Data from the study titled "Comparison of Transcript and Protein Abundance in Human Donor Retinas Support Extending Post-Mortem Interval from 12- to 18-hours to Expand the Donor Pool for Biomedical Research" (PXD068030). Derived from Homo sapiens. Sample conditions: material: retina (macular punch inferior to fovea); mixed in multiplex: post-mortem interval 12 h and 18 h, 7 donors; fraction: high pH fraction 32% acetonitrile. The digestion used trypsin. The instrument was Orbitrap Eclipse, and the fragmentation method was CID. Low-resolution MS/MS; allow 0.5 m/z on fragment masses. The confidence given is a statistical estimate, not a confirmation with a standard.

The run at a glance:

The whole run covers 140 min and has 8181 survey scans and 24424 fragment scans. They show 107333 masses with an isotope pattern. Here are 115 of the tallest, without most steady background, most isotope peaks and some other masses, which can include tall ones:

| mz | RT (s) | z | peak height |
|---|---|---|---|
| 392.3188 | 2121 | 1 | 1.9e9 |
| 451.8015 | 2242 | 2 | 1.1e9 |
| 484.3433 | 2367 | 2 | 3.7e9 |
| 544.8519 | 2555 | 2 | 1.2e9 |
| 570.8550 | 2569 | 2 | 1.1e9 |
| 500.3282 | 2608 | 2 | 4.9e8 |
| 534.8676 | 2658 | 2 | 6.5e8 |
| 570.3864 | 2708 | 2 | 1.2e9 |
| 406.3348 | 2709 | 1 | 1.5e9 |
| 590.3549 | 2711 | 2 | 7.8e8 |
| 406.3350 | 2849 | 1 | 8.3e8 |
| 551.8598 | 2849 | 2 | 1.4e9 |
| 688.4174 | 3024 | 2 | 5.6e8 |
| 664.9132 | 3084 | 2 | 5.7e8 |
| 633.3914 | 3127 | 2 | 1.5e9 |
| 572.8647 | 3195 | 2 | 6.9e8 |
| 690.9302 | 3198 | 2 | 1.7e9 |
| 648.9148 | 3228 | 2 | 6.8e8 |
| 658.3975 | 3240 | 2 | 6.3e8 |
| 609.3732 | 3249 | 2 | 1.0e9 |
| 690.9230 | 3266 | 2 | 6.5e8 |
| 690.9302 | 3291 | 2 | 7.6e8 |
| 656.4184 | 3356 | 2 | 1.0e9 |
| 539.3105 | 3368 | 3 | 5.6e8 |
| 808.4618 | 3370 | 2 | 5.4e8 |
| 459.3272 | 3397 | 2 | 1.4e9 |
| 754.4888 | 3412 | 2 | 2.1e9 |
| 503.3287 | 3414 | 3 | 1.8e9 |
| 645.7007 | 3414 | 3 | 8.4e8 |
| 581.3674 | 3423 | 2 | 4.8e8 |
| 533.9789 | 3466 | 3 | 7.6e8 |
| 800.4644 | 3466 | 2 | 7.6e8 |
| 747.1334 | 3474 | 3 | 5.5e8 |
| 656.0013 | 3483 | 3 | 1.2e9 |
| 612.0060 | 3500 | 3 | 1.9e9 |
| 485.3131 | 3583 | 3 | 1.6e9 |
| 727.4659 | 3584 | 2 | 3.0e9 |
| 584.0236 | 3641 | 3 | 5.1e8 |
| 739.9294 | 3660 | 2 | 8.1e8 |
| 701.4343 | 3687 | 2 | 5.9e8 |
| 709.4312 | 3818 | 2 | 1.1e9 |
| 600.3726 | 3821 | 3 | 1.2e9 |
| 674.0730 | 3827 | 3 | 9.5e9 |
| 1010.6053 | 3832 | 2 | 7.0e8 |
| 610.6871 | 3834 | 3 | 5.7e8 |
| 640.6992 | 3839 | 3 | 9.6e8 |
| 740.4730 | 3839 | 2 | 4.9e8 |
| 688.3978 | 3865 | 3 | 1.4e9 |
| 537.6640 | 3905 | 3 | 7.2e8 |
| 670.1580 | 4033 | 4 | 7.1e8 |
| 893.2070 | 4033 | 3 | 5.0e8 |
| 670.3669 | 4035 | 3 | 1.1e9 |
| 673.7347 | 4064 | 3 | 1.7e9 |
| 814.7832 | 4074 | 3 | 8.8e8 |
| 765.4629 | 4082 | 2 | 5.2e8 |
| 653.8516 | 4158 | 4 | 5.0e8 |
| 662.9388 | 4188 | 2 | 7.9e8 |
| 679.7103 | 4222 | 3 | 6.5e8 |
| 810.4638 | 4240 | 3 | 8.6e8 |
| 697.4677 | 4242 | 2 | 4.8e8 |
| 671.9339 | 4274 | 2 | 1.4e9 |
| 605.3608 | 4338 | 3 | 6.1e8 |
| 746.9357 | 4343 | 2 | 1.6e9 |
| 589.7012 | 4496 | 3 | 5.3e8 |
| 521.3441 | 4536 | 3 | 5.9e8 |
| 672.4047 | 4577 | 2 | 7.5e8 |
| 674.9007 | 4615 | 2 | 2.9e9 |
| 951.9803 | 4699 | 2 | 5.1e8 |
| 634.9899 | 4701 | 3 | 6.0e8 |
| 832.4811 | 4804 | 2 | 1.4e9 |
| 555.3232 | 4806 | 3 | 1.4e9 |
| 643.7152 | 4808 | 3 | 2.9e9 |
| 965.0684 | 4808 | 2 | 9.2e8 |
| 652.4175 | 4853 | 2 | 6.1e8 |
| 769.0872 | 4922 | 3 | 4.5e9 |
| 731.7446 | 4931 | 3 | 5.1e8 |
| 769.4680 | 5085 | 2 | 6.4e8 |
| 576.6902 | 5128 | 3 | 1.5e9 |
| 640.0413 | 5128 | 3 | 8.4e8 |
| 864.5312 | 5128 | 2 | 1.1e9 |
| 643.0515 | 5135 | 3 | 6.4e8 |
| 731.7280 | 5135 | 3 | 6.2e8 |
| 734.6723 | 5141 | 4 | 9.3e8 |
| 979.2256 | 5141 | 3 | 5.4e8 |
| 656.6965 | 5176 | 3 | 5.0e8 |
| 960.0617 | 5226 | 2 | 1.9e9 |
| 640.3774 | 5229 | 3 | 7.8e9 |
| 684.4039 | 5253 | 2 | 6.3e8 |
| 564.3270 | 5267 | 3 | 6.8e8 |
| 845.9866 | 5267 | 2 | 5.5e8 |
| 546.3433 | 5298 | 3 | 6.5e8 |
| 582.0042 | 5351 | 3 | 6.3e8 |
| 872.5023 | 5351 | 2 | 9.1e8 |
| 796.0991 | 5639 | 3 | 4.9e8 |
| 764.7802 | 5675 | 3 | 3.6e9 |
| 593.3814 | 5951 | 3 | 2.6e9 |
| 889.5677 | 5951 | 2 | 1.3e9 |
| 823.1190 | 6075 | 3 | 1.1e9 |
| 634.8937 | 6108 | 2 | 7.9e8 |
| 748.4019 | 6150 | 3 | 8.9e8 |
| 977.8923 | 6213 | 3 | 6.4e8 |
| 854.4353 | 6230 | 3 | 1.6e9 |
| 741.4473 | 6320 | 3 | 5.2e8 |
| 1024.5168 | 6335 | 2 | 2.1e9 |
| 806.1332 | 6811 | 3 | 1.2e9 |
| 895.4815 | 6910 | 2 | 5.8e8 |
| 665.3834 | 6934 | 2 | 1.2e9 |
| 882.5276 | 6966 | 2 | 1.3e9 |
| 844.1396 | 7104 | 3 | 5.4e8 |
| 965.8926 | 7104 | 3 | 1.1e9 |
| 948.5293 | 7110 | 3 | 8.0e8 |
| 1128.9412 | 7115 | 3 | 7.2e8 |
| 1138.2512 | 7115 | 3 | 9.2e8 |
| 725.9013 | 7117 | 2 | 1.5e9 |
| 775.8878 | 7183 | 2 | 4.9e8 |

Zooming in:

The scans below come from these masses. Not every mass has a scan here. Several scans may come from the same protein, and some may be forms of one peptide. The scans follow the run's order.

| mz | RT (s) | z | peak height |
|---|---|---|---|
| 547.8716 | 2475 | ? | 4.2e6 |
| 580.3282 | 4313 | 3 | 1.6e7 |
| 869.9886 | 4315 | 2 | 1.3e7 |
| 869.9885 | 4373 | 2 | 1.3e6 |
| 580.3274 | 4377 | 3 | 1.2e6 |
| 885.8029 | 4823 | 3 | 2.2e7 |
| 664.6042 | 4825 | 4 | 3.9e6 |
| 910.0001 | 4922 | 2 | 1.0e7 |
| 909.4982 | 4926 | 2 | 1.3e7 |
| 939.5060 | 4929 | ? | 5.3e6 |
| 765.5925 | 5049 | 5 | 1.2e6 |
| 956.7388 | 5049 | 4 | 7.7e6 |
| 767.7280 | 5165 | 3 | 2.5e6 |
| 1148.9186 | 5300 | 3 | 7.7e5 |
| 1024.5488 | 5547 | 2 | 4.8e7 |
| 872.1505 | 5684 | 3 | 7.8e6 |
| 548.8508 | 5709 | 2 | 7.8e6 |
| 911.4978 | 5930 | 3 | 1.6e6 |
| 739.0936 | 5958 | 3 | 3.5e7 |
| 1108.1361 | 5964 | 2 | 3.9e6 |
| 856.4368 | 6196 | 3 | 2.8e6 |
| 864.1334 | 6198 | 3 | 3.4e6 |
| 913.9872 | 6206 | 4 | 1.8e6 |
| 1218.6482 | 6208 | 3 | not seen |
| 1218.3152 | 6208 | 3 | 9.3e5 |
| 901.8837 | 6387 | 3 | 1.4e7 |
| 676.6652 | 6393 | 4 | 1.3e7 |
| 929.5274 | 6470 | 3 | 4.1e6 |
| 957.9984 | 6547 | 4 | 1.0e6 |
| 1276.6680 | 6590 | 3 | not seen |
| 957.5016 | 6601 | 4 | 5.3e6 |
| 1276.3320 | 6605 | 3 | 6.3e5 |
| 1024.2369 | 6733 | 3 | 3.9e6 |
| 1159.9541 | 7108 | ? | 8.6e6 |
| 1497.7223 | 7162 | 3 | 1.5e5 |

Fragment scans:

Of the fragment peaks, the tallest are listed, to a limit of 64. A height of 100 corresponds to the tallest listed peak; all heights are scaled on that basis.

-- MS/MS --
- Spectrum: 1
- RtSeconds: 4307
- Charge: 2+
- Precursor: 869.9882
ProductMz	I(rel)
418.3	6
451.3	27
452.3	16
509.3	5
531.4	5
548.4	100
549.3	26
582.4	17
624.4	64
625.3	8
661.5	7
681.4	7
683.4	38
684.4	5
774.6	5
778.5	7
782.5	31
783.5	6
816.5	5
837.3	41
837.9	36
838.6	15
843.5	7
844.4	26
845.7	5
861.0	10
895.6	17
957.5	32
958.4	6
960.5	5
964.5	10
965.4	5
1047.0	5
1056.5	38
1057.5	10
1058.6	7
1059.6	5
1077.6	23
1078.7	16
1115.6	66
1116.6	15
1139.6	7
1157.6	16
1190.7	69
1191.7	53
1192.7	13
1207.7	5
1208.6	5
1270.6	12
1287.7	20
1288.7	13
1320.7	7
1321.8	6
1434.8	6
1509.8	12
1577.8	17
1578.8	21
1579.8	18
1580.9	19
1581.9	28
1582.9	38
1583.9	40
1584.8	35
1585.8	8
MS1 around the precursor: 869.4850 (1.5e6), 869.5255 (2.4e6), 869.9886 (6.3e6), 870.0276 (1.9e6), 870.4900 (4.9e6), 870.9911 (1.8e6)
Ions assigned: 451.3: y1, 582.4: y2, 683.4: y3, 782.5: y4, 895.6: y5, 1115.6: y7, 1287.7: y9, 452.3: b1, 509.3: b2, 624.4: b3, 681.4: b4, 844.4: b5, 957.5: b6, 1056.5: b7, 1157.6: b8, 1139.6: b8-H2O, 816.5: a5, 1270.6: b9-H2O or y9-NH3, 861.0: prec-H2O(2+), 625.3: b3 13C, 684.4: y3 13C, 783.5: y4 13C, 958.4: b6 13C, 1057.5: b7 13C, 1116.6: y7 13C
Candidate peptides:
1) (+304.21)-FGDGYIVTMK(+304.21)	confident, 99%
Protein: Retinal-specific phospholipid-transporting ATPase ABCA4 (ABCA4, P78363)

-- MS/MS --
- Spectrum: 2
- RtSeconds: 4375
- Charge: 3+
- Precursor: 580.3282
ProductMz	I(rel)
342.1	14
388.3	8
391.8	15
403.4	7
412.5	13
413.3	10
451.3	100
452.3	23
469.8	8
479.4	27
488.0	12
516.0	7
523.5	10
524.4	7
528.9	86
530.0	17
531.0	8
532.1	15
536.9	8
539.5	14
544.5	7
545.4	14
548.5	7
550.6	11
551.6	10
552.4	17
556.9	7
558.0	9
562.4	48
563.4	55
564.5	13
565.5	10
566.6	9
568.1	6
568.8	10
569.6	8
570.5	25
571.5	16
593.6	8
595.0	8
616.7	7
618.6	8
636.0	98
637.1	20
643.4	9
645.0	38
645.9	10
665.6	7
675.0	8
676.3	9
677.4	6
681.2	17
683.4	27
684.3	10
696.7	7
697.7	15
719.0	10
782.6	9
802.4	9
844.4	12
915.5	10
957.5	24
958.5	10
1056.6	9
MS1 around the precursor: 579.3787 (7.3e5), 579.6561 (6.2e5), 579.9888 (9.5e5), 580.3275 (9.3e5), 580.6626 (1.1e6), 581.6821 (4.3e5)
Same neutral mass as scan 1, in a different charge state. Shared peaks include scan 1's b5, b6, b7, y1, y3 and y4.
Ions assigned: 451.3: y1, 683.4: y3, 782.6: y4, 391.8: y4(2+), 844.4: b5, 957.5: b6, 479.4: b6(2+), 1056.6: b7, 528.9: b7(2+), 645.0: b9(2+), 636.0: b9-H2O(2+), 684.3: y3 13C, 958.5: b6 13C
Candidate peptides:
1) (+304.21)-FGDGYIVTMK(+304.21)	confident, 99%
Protein: Retinal-specific phospholipid-transporting ATPase ABCA4 (ABCA4, P78363)

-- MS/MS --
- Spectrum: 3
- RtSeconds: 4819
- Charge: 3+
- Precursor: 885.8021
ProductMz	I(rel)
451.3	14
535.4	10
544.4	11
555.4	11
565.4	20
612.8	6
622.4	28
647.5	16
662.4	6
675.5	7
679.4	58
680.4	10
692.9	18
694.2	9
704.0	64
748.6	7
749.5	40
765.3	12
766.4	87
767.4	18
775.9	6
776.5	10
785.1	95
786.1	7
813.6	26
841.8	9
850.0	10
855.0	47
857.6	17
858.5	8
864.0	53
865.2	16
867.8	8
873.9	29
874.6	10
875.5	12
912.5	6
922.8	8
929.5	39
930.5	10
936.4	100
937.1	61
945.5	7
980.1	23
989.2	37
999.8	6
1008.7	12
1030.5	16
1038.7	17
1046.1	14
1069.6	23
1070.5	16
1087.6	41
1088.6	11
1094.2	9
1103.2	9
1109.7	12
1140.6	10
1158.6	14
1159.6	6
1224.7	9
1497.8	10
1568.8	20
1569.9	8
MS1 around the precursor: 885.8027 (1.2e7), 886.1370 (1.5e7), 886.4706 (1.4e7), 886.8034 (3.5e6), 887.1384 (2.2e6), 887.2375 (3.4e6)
Ions assigned: 451.3: y1, 565.4: y2, 622.4: y3, 679.4: y4, 766.4: y5, 929.5: y6, 1030.5: y7, 1087.6: y8, 1158.6: y9, 675.5: b4, 776.5: b5, 875.5: b6, 1038.7: b7, 1109.7: b8, 555.4: b8(2+), 1224.7: b9, 612.8: b9(2+), 692.9: b10(2+), 1497.8: b11, 749.5: b11(2+), 1568.8: b12, 785.1: b12(2+), 813.6: b13(2+), 864.0: b14(2+), 945.5: b15(2+), 989.2: b16(2+), 1046.1: b18(2+), 1103.2: b19(2+), 662.4: y4-NH3, 912.5: y6-NH3, 1069.6: y8-H2O, 1140.6: y9-H2O, 857.6: b6-H2O, 775.9: b12-H2O(2+), 855.0: b14-H2O(2+), 936.4: b15-H2O(2+), 980.1: b16-H2O(2+), 1008.7: b17-H2O(2+), 1094.2: b19-H2O(2+), 647.5: a4, 544.4: b3-H2O or y8(2+), 680.4: y4 13C, 767.4: y5 13C, 858.5: b6-H2O 13C, 930.5: y6 13C, 1088.6: y8 13C, 1159.6: y9 13C, 1569.9: b12 13C
Candidate peptides:
1) (+304.21)-SLGLTVYADC(+57.02)LAGTYSGGNK(+304.21)	confident, 99%
Protein: Retinal-specific phospholipid-transporting ATPase ABCA4 (ABCA4, P78363)

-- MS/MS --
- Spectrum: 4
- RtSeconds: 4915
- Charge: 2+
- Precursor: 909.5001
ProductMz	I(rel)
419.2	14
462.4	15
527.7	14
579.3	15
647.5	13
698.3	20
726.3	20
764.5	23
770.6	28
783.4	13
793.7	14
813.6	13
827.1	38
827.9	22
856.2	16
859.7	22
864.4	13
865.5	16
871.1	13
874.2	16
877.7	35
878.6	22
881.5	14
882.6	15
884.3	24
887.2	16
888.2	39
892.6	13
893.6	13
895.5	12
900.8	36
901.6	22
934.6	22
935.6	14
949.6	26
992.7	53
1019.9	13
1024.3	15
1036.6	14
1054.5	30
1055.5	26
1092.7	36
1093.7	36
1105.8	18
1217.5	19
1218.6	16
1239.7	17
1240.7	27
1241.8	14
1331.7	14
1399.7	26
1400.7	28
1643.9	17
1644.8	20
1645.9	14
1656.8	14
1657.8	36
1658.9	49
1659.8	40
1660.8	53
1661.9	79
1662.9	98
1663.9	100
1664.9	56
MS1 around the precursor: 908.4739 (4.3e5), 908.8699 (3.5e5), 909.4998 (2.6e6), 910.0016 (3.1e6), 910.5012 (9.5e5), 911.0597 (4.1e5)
Ions assigned: 764.5: y6, 877.7: y7, 934.6: y8, 1092.7: y10, 1239.7: y11, 1399.7: y12, 419.2: b1, 579.3: b2, 726.3: b3, 783.4: b4, 884.3: b5, 1054.5: b7, 1217.5: b8, 1643.9: b12, 1036.6: b7-H2O, 698.3: a3, 900.8: prec-H2O(2+), 878.6: y7 13C, 935.6: y8 13C, 1218.6: b8 13C, 1400.7: y12 13C, 1644.8: b12 13C
Candidate peptides:
1) (+304.21)-NC(+57.02)FGTGLYLTLVR	confident, 99%
Protein: Retinal-specific phospholipid-transporting ATPase ABCA4 (ABCA4, P78363)

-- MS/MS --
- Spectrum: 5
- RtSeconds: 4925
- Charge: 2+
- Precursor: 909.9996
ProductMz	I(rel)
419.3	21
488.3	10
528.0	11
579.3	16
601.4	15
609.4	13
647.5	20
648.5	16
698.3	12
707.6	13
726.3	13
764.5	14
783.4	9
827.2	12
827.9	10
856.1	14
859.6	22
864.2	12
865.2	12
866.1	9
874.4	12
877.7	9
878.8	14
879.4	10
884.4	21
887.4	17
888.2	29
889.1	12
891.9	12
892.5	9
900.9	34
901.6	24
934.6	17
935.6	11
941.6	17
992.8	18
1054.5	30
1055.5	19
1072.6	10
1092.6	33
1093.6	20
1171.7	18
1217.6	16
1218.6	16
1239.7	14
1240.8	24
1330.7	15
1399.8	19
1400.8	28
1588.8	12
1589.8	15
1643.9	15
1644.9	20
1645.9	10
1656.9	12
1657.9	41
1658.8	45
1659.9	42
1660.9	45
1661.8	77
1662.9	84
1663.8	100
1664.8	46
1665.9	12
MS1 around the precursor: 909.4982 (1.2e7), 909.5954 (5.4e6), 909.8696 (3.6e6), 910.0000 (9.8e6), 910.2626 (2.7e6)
Ions assigned: 488.3: y4, 601.4: y5, 764.5: y6, 877.7: y7, 934.6: y8, 1092.6: y10, 1239.7: y11, 1399.8: y12, 419.3: b1, 579.3: b2, 726.3: b3, 783.4: b4, 884.4: b5, 941.6: b6, 1054.5: b7, 1217.6: b8, 1330.7: b9, 1643.9: b12, 698.3: a3, 900.9: prec-H2O(2+), 935.6: y8 13C, 1055.5: b7 13C, 1093.6: y10 13C
Candidate peptides:
1) (+304.21)-NC(+57.02)FGTGLYLTLVR selected as M+1	confident, 99%
Protein: Retinal-specific phospholipid-transporting ATPase ABCA4 (ABCA4, P78363)

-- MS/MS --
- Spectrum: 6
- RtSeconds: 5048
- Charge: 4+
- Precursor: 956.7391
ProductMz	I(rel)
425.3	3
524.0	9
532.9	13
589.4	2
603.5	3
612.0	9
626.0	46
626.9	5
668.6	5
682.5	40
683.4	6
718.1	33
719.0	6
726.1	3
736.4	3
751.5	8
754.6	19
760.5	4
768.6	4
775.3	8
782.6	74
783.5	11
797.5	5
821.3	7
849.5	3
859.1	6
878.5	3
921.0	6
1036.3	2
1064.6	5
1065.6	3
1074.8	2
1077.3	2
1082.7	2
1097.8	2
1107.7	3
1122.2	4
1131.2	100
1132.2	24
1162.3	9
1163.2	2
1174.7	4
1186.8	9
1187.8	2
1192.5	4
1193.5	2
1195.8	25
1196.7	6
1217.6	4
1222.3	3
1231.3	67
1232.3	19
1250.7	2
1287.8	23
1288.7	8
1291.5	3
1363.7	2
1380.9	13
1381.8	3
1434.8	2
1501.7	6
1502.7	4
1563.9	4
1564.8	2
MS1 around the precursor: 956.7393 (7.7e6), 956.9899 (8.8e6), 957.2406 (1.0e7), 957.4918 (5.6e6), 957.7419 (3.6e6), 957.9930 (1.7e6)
Ions assigned: 603.5: y5, 1077.3: y9, 1192.5: y10, 1291.5: y11, 1501.7: y13, 751.5: y13(2+), 1131.2: y17(2+), 754.6: y17(3+), 1195.8: y18(2+), 1231.3: y19(2+), 1287.8: y20(2+), 1380.9: y21(2+), 589.4: b2, 736.4: b3, 849.5: b4, 425.3: b4(2+), 1064.6: b6, 532.9: b6(2+), 1250.7: b7, 626.0: b7(2+), 1363.7: b8, 682.5: b8(2+), 1434.8: b9, 1563.9: b10, 782.6: b10(2+), 1097.8: b13(2+), 1162.3: b14(2+), 775.3: b14(3+), 1186.8: y18-H2O(2+), 524.0: b6-H2O(2+), 718.1: b9(2+) or y6, 1065.6: b6 13C, 1193.5: y10 13C, 1502.7: y13 13C, 1564.8: b10 13C
Candidate peptides:
1) (+304.21)-HFFLSQWIAEPTK(+304.21)EPIVDEDDDVAEER	confident, 99%
Protein: Retinal-specific phospholipid-transporting ATPase ABCA4 (ABCA4, P78363)

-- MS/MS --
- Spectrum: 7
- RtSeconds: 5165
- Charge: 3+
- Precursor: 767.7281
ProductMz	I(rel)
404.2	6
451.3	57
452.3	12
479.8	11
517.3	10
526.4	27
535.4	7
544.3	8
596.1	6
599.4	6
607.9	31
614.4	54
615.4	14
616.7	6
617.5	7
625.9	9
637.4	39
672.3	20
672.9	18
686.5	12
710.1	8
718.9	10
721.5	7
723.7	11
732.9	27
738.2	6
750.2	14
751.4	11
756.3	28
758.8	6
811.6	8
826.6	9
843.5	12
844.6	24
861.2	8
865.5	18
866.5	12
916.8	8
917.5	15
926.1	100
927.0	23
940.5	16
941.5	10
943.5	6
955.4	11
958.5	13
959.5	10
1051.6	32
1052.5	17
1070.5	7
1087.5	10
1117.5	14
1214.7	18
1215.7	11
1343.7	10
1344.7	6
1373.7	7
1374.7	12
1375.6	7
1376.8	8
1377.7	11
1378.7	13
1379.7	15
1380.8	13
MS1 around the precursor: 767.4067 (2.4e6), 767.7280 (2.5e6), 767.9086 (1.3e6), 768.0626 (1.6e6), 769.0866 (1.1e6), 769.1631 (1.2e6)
Ions assigned: 451.3: y1, 614.4: y2, 843.5: y4, 958.5: y5, 479.8: y5(2+), 1087.5: y6, 544.3: y6(2+), 625.9: y7(2+), 718.9: y8(2+), 404.2: b1, 517.3: b2, 865.5: b5, 1051.6: b6, 526.4: b6(2+), 1214.7: b7, 607.9: b7(2+), 1343.7: b8, 672.3: b8(2+), 844.6: b11(2+), 926.1: b12(2+), 1070.5: y6-NH3, 535.4: y6-H2O(2+), 940.5: y5-H2O or y12-H2O(2+), 452.3: y1 13C, 615.4: y2 13C, 866.5: b5 13C, 959.5: y5 13C, 1052.5: b6 13C, 1215.7: b7 13C, 1344.7: b8 13C
Candidate peptides:
1) (+304.21)-VLSFNWYEDNN(+0.98)YK(+304.21)	leaning, 70%
2) (+304.21)-VLSFNWYEDN(+0.98)NYK(+304.21)	doubtful, 25%
Protein: Retinal-specific phospholipid-transporting ATPase ABCA4 (ABCA4, P78363)

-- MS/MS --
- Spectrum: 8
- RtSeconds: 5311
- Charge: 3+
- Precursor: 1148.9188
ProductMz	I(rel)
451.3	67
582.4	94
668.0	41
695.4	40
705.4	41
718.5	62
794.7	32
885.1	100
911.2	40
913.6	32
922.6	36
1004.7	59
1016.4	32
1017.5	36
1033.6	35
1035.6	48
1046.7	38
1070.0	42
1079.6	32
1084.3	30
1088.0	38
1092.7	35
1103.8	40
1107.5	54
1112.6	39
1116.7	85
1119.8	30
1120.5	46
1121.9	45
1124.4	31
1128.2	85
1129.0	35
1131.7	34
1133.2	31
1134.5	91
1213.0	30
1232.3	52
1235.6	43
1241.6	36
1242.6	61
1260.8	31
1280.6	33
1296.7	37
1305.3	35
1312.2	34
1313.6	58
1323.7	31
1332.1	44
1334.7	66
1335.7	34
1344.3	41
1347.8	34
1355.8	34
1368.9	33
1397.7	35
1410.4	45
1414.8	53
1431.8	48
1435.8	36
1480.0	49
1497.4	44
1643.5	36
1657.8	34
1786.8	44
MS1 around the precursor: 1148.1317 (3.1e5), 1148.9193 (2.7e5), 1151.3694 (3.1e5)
Ions assigned: 451.3: y1, 582.4: y2, 695.4: y3, 1242.6: y7, 1313.6: y8, 1414.8: y9, 1657.8: y11, 911.2: y12(2+), 1241.6: y18(2+), 705.4: b4, 1235.6: b8, 1334.7: b9, 1435.8: b10, 1786.8: b13, 922.6: b14(2+), 1431.8: b22(2+), 1497.4: b23(2+), 885.1: b13-H2O(2+), 1092.7: b17-H2O(2+), 1335.7: b9 13C
Candidate peptides:
1) (+304.21)-LVTSPC(+57.02)C(+57.02)IVTSTYGWTAN(+0.98)M(+15.99)ERIMK(+304.21) selected as M+1	leaning, 75%
2) other	doubtful, 25%
Protein: Heat shock protein HSP 90-alpha (HSP90AA1, P07900), if the peptide is right

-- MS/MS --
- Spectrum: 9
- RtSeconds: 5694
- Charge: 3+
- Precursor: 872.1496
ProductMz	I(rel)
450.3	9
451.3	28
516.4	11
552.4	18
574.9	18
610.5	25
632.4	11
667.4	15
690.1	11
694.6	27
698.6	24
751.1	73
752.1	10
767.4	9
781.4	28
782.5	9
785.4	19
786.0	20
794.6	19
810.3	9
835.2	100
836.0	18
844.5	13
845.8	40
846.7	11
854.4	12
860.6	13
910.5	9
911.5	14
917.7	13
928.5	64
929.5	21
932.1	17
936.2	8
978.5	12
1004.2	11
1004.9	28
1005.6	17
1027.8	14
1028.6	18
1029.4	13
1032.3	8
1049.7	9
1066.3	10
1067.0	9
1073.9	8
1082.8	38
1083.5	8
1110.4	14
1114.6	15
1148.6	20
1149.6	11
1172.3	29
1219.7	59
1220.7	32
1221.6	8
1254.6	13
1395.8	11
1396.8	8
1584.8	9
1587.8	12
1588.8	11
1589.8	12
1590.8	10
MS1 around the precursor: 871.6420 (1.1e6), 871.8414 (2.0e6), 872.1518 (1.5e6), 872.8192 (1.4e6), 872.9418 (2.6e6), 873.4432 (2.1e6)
Ions assigned: 451.3: y1, 552.4: y2, 667.4: y3, 781.4: y4, 928.5: y5, 1114.6: y7, 1395.8: y10, 698.6: y10(2+), 1148.6: b7, 1219.7: b8, 694.6: b10(2+), 751.1: b11(2+), 1587.8: b12, 794.6: b12(2+), 844.5: b13(2+), 917.7: b14(2+), 1032.3: b16(2+), 1082.8: b17(2+), 910.5: y5-H2O, 911.5: y5-NH3, 785.4: b12-H2O(2+), 835.2: b13-H2O(2+), 782.5: y4 13C, 929.5: y5 13C, 1149.6: b7 13C, 1220.7: b8 13C, 1396.8: y10 13C, 1588.8: b12 13C
Candidate peptides:
1) (+304.21)-LWNTTEVAPALSVFNDTK(+304.21)	confident, 99%
Protein: Striatin (STRN, O43815)

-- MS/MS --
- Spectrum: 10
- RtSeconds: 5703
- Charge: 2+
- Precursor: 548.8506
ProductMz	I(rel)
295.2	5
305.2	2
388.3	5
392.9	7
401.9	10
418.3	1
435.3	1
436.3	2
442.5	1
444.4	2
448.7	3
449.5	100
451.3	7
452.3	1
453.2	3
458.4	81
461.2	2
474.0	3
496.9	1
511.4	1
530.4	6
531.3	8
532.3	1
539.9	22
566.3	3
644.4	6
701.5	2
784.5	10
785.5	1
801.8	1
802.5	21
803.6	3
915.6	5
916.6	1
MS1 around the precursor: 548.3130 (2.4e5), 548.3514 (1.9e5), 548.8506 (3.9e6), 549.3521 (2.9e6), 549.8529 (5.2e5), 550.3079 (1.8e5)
Ions assigned: 295.2: y2, 453.2: y4, 566.3: y5, 418.3: b1, 531.3: b2, 644.4: b3, 701.5: b4, 802.5: b5, 915.6: b6, 784.5: b5-H2O, 539.9: prec-H2O(2+), 532.3: b2 13C, 785.5: b5-H2O 13C, 803.6: b5 13C, 916.6: b6 13C
Candidate peptides:
1) (+304.21)-LLIGTLY	confident, 99%
Protein: Serum paraoxonase/arylesterase 2 (PON2, Q15165)

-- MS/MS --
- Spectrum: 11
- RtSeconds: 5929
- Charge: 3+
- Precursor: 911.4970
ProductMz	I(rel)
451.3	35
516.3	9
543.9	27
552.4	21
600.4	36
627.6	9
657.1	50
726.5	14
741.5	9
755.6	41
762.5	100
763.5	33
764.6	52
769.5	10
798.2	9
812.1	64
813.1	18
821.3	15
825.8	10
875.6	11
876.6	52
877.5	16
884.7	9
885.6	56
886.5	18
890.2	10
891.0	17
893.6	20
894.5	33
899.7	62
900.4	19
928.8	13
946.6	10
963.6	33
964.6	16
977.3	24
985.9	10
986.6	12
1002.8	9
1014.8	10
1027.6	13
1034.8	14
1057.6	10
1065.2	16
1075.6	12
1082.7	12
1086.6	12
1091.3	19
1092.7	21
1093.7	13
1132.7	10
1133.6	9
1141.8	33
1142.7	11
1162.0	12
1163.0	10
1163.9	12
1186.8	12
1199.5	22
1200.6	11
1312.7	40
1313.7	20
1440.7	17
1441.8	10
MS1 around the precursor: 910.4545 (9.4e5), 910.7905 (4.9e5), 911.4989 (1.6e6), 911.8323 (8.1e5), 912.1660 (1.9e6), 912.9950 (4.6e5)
Ions assigned: 451.3: y1, 552.4: y2, 762.5: y4, 876.6: y5, 963.6: y6, 1092.7: y7, 741.5: b4, 1086.6: b7, 1199.5: b8, 600.4: b8(2+), 1312.7: b9, 657.1: b9(2+), 1440.7: b10, 764.6: b11(2+), 821.3: b12(2+), 885.6: b13(2+), 985.9: b15(2+), 1034.8: b16(2+), 1091.3: b17(2+), 1141.8: b18(2+), 946.6: y6-NH3, 1075.6: y7-NH3, 755.6: b11-H2O(2+), 812.1: b12-H2O(2+), 1132.7: b18-H2O(2+), 763.5: y4 13C, 877.5: y5 13C, 964.6: y6 13C, 1093.7: y7 13C, 1200.6: b8 13C, 1313.7: b9 13C, 1441.8: b10 13C
Candidate peptides:
1) (+304.21)-TTSFC(+57.02)NALIQSLESNPLTK(+304.21)	confident, 99%
Protein: Retinal-specific phospholipid-transporting ATPase ABCA4 (ABCA4, P78363)

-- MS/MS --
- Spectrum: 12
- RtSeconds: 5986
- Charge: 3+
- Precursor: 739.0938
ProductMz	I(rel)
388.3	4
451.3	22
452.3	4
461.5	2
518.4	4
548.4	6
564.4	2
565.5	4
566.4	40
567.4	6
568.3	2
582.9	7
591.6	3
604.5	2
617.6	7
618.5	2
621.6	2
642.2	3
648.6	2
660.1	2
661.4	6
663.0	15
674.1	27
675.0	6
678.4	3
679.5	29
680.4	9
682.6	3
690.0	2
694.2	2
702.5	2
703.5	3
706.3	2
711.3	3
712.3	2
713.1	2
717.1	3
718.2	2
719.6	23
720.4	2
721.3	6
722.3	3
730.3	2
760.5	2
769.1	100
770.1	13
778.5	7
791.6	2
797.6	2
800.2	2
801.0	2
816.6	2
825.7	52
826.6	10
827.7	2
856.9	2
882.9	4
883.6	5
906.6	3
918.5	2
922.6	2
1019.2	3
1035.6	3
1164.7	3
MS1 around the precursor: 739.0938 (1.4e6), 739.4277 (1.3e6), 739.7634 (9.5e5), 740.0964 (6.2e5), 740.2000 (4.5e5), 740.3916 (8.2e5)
Ions assigned: 451.3: y1, 566.4: y2, 679.5: y3, 778.5: y4, 922.6: b5, 1035.6: b6, 1164.7: b7, 663.0: b8(2+), 719.6: b9(2+), 769.1: b10(2+), 825.7: b11(2+), 548.4: y2-H2O, 661.4: y3-H2O, 452.3: y1 13C, 567.4: y2 13C, 680.4: y3 13C
Candidate peptides:
1) (+304.21)-LVNQYLEC(+57.02)LVLDK(+304.21)	confident, 99%
Protein: Retinal-specific phospholipid-transporting ATPase ABCA4 (ABCA4, P78363)

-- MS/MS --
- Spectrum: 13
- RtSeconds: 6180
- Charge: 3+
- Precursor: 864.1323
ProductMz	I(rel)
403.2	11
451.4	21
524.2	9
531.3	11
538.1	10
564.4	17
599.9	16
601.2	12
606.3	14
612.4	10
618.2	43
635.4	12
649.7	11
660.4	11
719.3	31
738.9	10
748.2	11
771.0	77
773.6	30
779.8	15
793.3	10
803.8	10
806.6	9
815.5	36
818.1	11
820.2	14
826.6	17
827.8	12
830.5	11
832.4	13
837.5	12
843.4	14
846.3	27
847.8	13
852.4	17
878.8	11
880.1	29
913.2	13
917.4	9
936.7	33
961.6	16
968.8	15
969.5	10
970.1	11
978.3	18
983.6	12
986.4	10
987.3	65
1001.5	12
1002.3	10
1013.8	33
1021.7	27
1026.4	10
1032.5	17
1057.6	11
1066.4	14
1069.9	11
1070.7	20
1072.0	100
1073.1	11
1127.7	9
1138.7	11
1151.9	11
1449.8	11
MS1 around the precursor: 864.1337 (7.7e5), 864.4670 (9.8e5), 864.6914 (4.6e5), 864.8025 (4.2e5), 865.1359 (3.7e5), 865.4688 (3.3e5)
Ions assigned: 403.2: y3, 531.3: y4, 618.2: y5, 719.3: y6, 961.6: y8, 1032.5: y9, 660.4: b3, 773.6: b4, 830.5: b5, 1127.7: b8, 815.5: b13(2+), 880.1: b14(2+), 936.7: b15(2+), 987.3: b16(2+), 1151.9: b19(2+), 1013.8: y19-H2O(2+), 771.0: b12-H2O(2+), 806.6: b13-H2O(2+), 978.3: b16-H2O(2+), 1021.7: b17-H2O(2+), 832.4: y7 or y15(2+)
Candidate peptides:
1) (+304.21)-ELLLGPSIAC(+57.02)TVAELTSQNNR	confident, 99%
Protein: Conserved oligomeric Golgi complex subunit 3 (COG3, Q96JB2)

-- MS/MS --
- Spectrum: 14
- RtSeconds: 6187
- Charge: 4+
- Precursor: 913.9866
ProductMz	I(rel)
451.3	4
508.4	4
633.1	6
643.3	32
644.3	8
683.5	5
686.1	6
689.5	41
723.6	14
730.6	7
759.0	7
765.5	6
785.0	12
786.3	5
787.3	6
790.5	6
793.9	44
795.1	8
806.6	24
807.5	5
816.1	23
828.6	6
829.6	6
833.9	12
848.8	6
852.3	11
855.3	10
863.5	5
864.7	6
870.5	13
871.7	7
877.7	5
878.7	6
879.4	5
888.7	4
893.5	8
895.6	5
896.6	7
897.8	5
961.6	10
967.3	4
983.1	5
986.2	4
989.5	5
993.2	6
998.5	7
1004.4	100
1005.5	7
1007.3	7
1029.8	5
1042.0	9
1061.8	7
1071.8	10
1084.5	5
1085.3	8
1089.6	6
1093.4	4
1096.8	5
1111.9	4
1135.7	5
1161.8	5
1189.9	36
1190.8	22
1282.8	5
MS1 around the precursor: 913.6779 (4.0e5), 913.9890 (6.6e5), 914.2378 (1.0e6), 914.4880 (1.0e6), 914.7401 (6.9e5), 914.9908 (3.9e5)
Ions assigned: 643.3: y6, 790.5: y7, 961.6: y9, 1089.6: y10, 870.5: y15(2+), 689.5: b7(2+), 852.3: b10(2+), 1007.3: b13(2+), 1071.8: b14(2+), 1135.7: b15(2+), 1282.8: b17(2+), 893.5: a3, 644.3: y6 13C
Candidate peptides:
1) (+304.21)-SPK(+304.21)DDLLPDLNPVEQFFQGNFPGSVQR	fairly confident, 90%
Protein: Retinal-specific phospholipid-transporting ATPase ABCA4 (ABCA4, P78363)

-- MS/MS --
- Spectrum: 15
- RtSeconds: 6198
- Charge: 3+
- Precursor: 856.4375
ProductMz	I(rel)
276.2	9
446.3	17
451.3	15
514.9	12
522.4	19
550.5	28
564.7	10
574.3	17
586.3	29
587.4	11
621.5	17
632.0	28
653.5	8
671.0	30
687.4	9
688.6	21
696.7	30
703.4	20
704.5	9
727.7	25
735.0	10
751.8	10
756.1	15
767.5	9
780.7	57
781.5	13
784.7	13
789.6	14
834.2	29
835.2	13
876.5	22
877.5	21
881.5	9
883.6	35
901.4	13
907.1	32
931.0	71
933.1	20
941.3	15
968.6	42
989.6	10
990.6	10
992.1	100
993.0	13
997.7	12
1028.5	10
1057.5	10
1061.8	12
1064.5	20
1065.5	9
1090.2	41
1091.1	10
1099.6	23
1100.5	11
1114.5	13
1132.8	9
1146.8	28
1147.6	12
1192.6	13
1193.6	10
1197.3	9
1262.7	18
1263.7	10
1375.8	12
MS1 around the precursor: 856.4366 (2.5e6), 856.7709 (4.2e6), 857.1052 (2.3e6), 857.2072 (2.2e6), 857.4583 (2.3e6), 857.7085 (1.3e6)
Ions assigned: 276.2: y2, 446.3: y4, 574.3: y5, 703.4: y6, 1064.5: y9, 1192.6: y10, 653.5: y11(2+), 735.0: y12(2+), 767.5: b3, 881.5: b5, 1028.5: b6, 1099.6: b7, 1262.7: b8, 1375.8: b9, 688.6: b9(2+), 883.6: b12(2+), 933.1: b13(2+), 997.7: b14(2+), 1061.8: b15(2+), 1090.2: b16(2+), 1146.8: b17(2+), 1197.3: b18(2+), 704.5: y6 13C, 1065.5: y9 13C, 1100.5: b7 13C, 1193.6: y10 13C, 1263.7: b8 13C
Candidate peptides:
1) (+304.21)-YIWGGFAYLQDM(+15.99)VEQGITR	confident, 99%
Protein: Retinal-specific phospholipid-transporting ATPase ABCA4 (ABCA4, P78363)

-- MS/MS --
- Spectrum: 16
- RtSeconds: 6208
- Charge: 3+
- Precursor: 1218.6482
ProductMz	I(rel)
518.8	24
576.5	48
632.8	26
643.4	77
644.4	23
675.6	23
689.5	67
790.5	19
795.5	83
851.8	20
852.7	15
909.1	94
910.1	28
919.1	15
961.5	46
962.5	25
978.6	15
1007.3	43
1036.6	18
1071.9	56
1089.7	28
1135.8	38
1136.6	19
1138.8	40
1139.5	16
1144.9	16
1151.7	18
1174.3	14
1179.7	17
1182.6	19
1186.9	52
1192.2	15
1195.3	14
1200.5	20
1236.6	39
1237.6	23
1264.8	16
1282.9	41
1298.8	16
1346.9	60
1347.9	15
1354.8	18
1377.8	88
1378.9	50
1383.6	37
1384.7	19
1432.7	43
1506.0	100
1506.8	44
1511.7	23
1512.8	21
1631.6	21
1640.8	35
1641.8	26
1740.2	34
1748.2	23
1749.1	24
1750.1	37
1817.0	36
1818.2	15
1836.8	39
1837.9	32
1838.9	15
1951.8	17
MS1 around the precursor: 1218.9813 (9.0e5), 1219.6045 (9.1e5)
Ions assigned: 643.4: y6, 790.5: y7, 961.5: y9, 1089.7: y10, 1236.6: y11, 1383.6: y12, 1511.7: y13, 1640.8: y14, 1836.8: y16, 919.1: y16(2+), 1138.8: y20(2+), 1195.3: y21(2+), 1631.6: y26(2+), 1036.6: b4, 518.8: b4(2+), 1151.7: b5, 576.5: b5(2+), 1264.8: b6, 632.8: b6(2+), 1377.8: b7, 689.5: b7(2+), 795.5: b9(2+), 1817.0: b11, 909.1: b11(2+), 1007.3: b13(2+), 1071.9: b14(2+), 1135.8: b15(2+), 1282.9: b17(2+), 1346.9: b18(2+), 1432.7: b20(2+), 1506.0: b21(2+), 1740.2: b26(2+), 644.4: y6 13C, 962.5: y9 13C, 1237.6: y11 13C, 1378.9: b7 13C, 1384.7: y12 13C, 1512.8: y13 13C, 1641.8: y14 13C, 1818.2: b11 13C, 1837.9: y16 13C
Candidate peptides:
1) (+304.21)-SPK(+304.21)DDLLPDLNPVEQFFQGNFPGSVQR selected as M+1	confident, 99%
Protein: Retinal-specific phospholipid-transporting ATPase ABCA4 (ABCA4, P78363)

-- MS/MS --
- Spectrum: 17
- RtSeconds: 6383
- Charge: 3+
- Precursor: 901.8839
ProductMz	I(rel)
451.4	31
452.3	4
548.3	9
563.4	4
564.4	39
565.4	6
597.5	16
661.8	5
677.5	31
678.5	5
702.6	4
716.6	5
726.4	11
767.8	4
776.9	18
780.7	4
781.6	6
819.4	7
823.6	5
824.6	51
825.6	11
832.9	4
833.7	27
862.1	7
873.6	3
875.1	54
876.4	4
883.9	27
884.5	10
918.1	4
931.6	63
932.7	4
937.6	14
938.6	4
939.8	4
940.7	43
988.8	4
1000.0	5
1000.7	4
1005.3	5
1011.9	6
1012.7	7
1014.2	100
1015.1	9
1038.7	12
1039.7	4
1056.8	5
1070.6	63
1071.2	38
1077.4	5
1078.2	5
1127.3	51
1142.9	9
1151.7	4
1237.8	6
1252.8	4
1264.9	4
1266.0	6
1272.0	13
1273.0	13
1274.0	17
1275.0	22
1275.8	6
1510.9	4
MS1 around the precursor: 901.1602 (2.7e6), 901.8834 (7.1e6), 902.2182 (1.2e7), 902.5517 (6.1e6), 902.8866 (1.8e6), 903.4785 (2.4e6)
Ions assigned: 451.4: y1, 564.4: y2, 677.5: y3, 824.6: y4, 937.6: y5, 1038.7: y6, 1151.7: y7, 1252.8: y8, 1510.9: y10, 1142.9: y14(2+), 597.5: b5(2+), 726.4: b7(2+), 776.9: b8(2+), 833.7: b9(2+), 883.9: b10(2+), 940.7: b11(2+), 1014.2: b12(2+), 1070.6: b13(2+), 1127.3: b14(2+), 875.1: b10-H2O(2+), 931.6: b11-H2O(2+), 452.3: y1 13C, 565.4: y2 13C, 678.5: y3 13C, 825.6: y4 13C, 938.6: y5 13C, 1039.7: y6 13C
Candidate peptides:
1) (+304.21)-DILK(+304.21)DEETLTLFLIK(+304.21)	confident, 99%
Protein: Retinal-specific phospholipid-transporting ATPase ABCA4 (ABCA4, P78363)

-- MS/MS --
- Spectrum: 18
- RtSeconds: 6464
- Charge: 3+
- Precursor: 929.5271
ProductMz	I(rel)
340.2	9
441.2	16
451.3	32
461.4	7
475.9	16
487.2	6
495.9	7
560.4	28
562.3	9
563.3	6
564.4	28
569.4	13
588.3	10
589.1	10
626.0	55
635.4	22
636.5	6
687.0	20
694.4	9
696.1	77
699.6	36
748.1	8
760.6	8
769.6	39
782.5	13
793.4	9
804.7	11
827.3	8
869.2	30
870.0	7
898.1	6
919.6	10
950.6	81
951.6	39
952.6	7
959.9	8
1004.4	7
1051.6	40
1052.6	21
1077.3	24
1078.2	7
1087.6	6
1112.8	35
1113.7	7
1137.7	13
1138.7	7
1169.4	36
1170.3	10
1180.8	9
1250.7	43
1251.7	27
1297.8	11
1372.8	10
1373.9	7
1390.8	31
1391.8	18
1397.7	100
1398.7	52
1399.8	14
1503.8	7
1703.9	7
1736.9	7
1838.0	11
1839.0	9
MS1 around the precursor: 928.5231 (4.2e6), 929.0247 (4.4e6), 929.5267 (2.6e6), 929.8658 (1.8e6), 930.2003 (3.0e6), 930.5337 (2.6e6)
Ions assigned: -
Candidate peptides: not identified

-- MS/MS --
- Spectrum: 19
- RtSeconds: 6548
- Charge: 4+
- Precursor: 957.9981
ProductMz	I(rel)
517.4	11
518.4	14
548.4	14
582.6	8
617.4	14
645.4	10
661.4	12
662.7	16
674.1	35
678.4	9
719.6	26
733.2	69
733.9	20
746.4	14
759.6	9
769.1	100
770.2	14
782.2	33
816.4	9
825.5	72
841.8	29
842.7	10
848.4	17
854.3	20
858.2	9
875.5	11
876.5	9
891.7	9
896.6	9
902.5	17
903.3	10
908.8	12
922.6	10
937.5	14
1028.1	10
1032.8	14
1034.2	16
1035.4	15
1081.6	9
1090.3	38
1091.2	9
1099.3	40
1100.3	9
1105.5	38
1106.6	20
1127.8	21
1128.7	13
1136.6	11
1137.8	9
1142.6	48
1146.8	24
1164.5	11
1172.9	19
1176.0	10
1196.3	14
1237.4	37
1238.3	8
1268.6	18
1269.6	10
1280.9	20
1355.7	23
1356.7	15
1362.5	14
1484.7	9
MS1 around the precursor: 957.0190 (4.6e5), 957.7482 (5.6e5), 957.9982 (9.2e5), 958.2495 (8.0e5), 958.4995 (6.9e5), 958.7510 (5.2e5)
Ions assigned: 645.4: y5, 746.4: y6, 875.5: y7, 1105.5: y9, 1268.6: y10, 1355.7: y11, 678.4: y11(2+), 1484.7: y12, 816.4: y13(2+), 1032.8: y14(2+), 1090.3: y15(2+), 1196.3: y17(2+), 759.6: b4, 922.6: b5, 769.1: b10(2+), 1099.3: b13(2+), 1172.9: b14(2+), 1237.4: b15(2+), 1280.9: b16(2+), 1362.5: b17(2+), 517.4: y4 or b2, 1146.8: y16(2+) or b7-H2O, 1164.5: b7 or b14-NH3(2+), 1106.6: y9 13C, 1269.6: y10 13C, 1356.7: y11 13C
Candidate peptides:
1) (+304.21)-LVNQYLEC(+57.02)LVLDK(+304.21)FESYN(+0.98)DETQLTQR selected as M+1	fairly confident, 90%
Protein: Retinal-specific phospholipid-transporting ATPase ABCA4 (ABCA4, P78363)

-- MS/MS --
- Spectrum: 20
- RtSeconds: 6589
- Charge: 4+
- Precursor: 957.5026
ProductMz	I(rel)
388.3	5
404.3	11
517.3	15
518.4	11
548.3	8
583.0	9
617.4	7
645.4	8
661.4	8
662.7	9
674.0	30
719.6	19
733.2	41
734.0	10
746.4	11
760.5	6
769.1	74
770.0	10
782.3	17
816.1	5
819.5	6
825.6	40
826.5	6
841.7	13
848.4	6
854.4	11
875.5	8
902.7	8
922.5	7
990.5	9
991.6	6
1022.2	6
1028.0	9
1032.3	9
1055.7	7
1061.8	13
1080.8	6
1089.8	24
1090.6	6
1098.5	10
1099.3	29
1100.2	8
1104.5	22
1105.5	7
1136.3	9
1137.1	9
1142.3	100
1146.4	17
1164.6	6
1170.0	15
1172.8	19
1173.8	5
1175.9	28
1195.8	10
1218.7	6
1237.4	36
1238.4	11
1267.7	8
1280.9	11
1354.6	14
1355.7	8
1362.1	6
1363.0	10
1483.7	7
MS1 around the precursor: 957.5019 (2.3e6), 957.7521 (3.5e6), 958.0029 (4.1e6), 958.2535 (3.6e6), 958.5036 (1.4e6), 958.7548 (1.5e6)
Compared with scan 12, this peptide measures about 1611.72 Da heavier. Recurring here: scan 12's b5, b7, b9(2+), b10(2+) and b11(2+).
Ions assigned: 404.3: y3, 645.4: y5, 746.4: y6, 875.5: y7, 990.5: y8, 1104.5: y9, 1267.7: y10, 1354.6: y11, 1483.7: y12, 816.1: y13(2+), 1032.3: y14(2+), 1089.8: y15(2+), 1146.4: y16(2+), 1195.8: y17(2+), 922.5: b5, 1164.6: b7, 583.0: b7(2+), 719.6: b9(2+), 769.1: b10(2+), 825.6: b11(2+), 1099.3: b13(2+), 1172.8: b14(2+), 1237.4: b15(2+), 1280.9: b16(2+), 1362.1: b17(2+), 1080.8: y15-H2O(2+), 517.3: y4 or b2, 991.6: y8 13C, 1105.5: y9 13C, 1355.7: y11 13C
Candidate peptides:
1) (+304.21)-LVNQYLEC(+57.02)LVLDK(+304.21)FESYNDETQLTQR	confident, 99%
Protein: Retinal-specific phospholipid-transporting ATPase ABCA4 (ABCA4, P78363)

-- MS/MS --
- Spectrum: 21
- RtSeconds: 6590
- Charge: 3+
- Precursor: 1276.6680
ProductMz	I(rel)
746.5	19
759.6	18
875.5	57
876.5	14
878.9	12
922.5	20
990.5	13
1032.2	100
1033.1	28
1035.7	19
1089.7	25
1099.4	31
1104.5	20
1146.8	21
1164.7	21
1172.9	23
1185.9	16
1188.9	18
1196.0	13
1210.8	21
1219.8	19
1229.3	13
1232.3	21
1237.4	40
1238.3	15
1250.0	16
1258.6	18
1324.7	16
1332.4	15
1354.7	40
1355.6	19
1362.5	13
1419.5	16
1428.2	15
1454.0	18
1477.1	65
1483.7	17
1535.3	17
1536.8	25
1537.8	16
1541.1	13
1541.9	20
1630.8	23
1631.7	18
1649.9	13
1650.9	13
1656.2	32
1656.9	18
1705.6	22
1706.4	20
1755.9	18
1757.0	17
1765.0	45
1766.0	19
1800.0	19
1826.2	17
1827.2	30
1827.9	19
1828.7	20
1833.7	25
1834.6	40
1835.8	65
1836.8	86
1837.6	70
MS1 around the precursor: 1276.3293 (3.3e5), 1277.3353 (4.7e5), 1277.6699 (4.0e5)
Ions assigned: 746.5: y6, 875.5: y7, 990.5: y8, 1104.5: y9, 1354.7: y11, 1483.7: y12, 1630.8: y13, 1032.2: y14(2+), 1089.7: y15(2+), 1332.4: y19(2+), 1705.6: y25(2+), 759.6: b4, 922.5: b5, 1035.7: b6, 1164.7: b7, 1324.7: b8, 1536.8: b10, 1649.9: b11, 1765.0: b12, 1099.4: b13(2+), 1172.9: b14(2+), 1237.4: b15(2+), 1362.5: b17(2+), 1419.5: b18(2+), 1477.1: b19(2+), 1827.2: b25(2+), 1656.2: b22(2+) or y24(2+), 876.5: y7 13C, 1355.6: y11 13C, 1537.8: b10 13C, 1631.7: y13 13C, 1650.9: b11 13C, 1766.0: b12 13C
Candidate peptides:
1) (+304.21)-LVNQYLEC(+57.02)LVLDK(+304.21)FESYNDETQLTQR selected as M+1	confident, 98%
Protein: Retinal-specific phospholipid-transporting ATPase ABCA4 (ABCA4, P78363)

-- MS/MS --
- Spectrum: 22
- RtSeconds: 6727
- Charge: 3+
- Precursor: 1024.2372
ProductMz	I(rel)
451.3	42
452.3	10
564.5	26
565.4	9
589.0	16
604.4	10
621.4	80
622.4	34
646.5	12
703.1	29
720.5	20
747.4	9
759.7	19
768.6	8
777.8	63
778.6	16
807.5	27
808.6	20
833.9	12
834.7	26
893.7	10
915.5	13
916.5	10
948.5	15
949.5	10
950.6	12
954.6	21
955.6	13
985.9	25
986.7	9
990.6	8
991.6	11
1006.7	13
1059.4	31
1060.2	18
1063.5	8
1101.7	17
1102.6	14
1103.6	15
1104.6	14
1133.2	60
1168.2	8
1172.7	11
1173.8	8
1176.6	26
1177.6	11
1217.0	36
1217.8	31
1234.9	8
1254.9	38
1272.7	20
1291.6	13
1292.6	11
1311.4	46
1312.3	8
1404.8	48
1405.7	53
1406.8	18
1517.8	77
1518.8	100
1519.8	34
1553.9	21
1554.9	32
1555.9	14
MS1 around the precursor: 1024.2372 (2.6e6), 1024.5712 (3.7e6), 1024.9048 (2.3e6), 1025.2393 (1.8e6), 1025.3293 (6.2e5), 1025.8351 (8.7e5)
Ions assigned: 451.3: y1, 564.5: y2, 621.4: y3, 720.5: y4, 807.5: y5, 954.6: y6, 1101.7: y7, 1172.7: y8, 1553.9: y12, 777.8: y12(2+), 604.4: b3, 1063.5: b8, 1176.6: b9, 1291.6: b10, 646.5: b10(2+), 1404.8: b11, 703.1: b11(2+), 1517.8: b12, 759.7: b12(2+), 893.7: b15(2+), 985.9: b17(2+), 1059.4: b18(2+), 768.6: y12-H2O(2+), 948.5: b7 or y15(2+), 452.3: y1 13C, 565.4: y2 13C, 622.4: y3 13C, 955.6: y6 13C, 1102.6: y7 13C, 1173.8: y8 13C, 1177.6: b9 13C, 1292.6: b10 13C, 1405.7: b11 13C
Candidate peptides:
1) (+304.21)-GIEAGSEDIDILPNGLAFFSVGLK(+304.21)	confident, 99%
Protein: Serum paraoxonase/arylesterase 2 (PON2, Q15165)

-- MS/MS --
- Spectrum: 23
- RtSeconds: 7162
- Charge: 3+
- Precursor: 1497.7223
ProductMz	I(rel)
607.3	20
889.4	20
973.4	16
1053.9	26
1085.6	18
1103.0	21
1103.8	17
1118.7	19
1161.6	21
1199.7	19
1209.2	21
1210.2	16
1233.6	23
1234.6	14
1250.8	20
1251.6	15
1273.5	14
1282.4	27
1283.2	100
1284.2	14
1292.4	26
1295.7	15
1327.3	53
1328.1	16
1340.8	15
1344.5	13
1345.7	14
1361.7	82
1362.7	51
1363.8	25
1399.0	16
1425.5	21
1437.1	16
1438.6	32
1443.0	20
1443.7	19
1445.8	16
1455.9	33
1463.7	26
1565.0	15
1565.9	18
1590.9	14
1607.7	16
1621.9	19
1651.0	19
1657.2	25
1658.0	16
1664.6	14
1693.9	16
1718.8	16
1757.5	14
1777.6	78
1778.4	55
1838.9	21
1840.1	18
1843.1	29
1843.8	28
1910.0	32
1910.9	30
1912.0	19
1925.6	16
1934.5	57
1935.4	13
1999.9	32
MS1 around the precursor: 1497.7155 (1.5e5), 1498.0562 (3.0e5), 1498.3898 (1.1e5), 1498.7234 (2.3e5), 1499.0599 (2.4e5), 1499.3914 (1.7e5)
Ions assigned: 607.3: y5, 1250.8: y11, 1363.8: y12, 1838.9: y16, 1910.0: y17, 889.4: b5, 1233.6: b8, 1361.7: b9, 1718.8: b12, 1103.0: b16(2+), 1327.3: b20(2+), 1565.0: b24(2+), 1657.2: b26(2+), 1777.6: b28(2+), 1843.1: b29(2+), 1999.9: b32(2+), 1161.6: y10-H2O, 1345.7: y12-H2O, 973.4: b6-NH3, 1344.5: b9-NH3, 1209.2: b18-H2O(2+), 1455.9: b22-H2O(2+), 1234.6: b8 13C, 1251.6: y11 13C, 1362.7: b9 13C, 1840.1: y16 13C, 1910.9: y17 13C
Candidate peptides:
1) (+304.21)-PEETQTQDQPMEEEEVETFAFQAEIAQLMSLIINTF	fairly confident, 90%
Protein: Heat shock protein HSP 90-alpha (HSP90AA1, P07900) (or a close relative)

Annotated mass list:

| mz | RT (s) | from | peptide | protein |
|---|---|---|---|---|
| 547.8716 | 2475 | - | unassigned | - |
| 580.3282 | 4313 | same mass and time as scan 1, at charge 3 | (+304.21)-FGDGYIVTMK(+304.21) | ABCA4 |
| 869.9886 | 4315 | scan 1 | (+304.21)-FGDGYIVTMK(+304.21) | ABCA4 |
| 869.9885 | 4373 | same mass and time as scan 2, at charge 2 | (+304.21)-FGDGYIVTMK(+304.21) | ABCA4 |
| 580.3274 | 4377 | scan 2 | (+304.21)-FGDGYIVTMK(+304.21) | ABCA4 |
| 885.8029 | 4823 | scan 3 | (+304.21)-SLGLTVYADC(+57.02)LAGTYSGGNK(+304.21) | ABCA4 |
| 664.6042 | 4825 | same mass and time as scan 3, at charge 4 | (+304.21)-SLGLTVYADC(+57.02)LAGTYSGGNK(+304.21) | ABCA4 |
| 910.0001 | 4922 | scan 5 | (+304.21)-NC(+57.02)FGTGLYLTLVR selected as M+1 | ABCA4 |
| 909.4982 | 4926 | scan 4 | (+304.21)-NC(+57.02)FGTGLYLTLVR | ABCA4 |
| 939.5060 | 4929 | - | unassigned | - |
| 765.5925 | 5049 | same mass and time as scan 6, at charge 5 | (+304.21)-HFFLSQWIAEPTK(+304.21)EPIVDEDDDVAEER | ABCA4 |
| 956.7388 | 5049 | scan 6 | (+304.21)-HFFLSQWIAEPTK(+304.21)EPIVDEDDDVAEER | ABCA4 |
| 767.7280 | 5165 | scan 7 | (+304.21)-VLSFNWYEDNN(+0.98)YK(+304.21) (site uncertain) | ABCA4 |
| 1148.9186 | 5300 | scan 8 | (+304.21)-LVTSPC(+57.02)C(+57.02)IVTSTYGWTAN(+0.98)M(+15.99)ERIMK(+304.21) selected as M+1 (uncertain) | HSP90AA1, if the peptide is right |
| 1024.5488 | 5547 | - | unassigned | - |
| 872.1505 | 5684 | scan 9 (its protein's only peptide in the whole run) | (+304.21)-LWNTTEVAPALSVFNDTK(+304.21) | STRN (rests on one peptide) |
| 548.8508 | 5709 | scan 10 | (+304.21)-LLIGTLY | PON2 |
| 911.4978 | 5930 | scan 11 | (+304.21)-TTSFC(+57.02)NALIQSLESNPLTK(+304.21) | ABCA4 |
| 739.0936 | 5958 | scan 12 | (+304.21)-LVNQYLEC(+57.02)LVLDK(+304.21) | ABCA4 |
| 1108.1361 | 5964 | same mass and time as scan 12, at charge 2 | (+304.21)-LVNQYLEC(+57.02)LVLDK(+304.21) | ABCA4 |
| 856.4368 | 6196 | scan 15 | (+304.21)-YIWGGFAYLQDM(+15.99)VEQGITR | ABCA4 |
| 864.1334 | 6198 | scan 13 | (+304.21)-ELLLGPSIAC(+57.02)TVAELTSQNNR | COG3 |
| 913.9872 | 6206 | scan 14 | (+304.21)-SPK(+304.21)DDLLPDLNPVEQFFQGNFPGSVQR | ABCA4 |
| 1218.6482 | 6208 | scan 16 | (+304.21)-SPK(+304.21)DDLLPDLNPVEQFFQGNFPGSVQR selected as M+1 | ABCA4 |
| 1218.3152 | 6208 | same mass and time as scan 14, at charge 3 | (+304.21)-SPK(+304.21)DDLLPDLNPVEQFFQGNFPGSVQR | ABCA4 |
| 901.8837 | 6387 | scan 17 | (+304.21)-DILK(+304.21)DEETLTLFLIK(+304.21) | ABCA4 |
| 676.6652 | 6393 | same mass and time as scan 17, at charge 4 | (+304.21)-DILK(+304.21)DEETLTLFLIK(+304.21) | ABCA4 |
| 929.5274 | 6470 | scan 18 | unassigned | - |
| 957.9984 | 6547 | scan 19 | (+304.21)-LVNQYLEC(+57.02)LVLDK(+304.21)FESYN(+0.98)DETQLTQR selected as M+1 | ABCA4 |
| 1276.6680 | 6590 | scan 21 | (+304.21)-LVNQYLEC(+57.02)LVLDK(+304.21)FESYNDETQLTQR selected as M+1 | ABCA4 |
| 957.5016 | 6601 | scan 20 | (+304.21)-LVNQYLEC(+57.02)LVLDK(+304.21)FESYNDETQLTQR | ABCA4 |
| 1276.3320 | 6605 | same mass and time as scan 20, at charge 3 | (+304.21)-LVNQYLEC(+57.02)LVLDK(+304.21)FESYNDETQLTQR | ABCA4 |
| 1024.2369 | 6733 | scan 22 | (+304.21)-GIEAGSEDIDILPNGLAFFSVGLK(+304.21) | PON2 |
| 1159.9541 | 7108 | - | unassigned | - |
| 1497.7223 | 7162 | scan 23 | (+304.21)-PEETQTQDQPMEEEEVETFAFQAEIAQLMSLIINTF | HSP90AA1 (or a close relative) |

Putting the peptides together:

- Scans 1, 2, 3, 4, 5, 6, 7, 11, 12, 14, 15, 16, 17, 19, 20 and 21: 11 peptides of Retinal-specific phospholipid-transporting ATPase ABCA4 (ABCA4, P78363). These scans cover residues 155-169, 334-346, 366-384, 512-537, 603-621, 1149-1161, 1899-1925, 2057-2076, 2161-2170 and 2173-2199 of its 2273 residues.
- Scans 10 and 22: 2 peptides of Serum paraoxonase/arylesterase 2 (PON2, Q15165). These scans cover residues 47-70 and 340-346 of its 354 residues.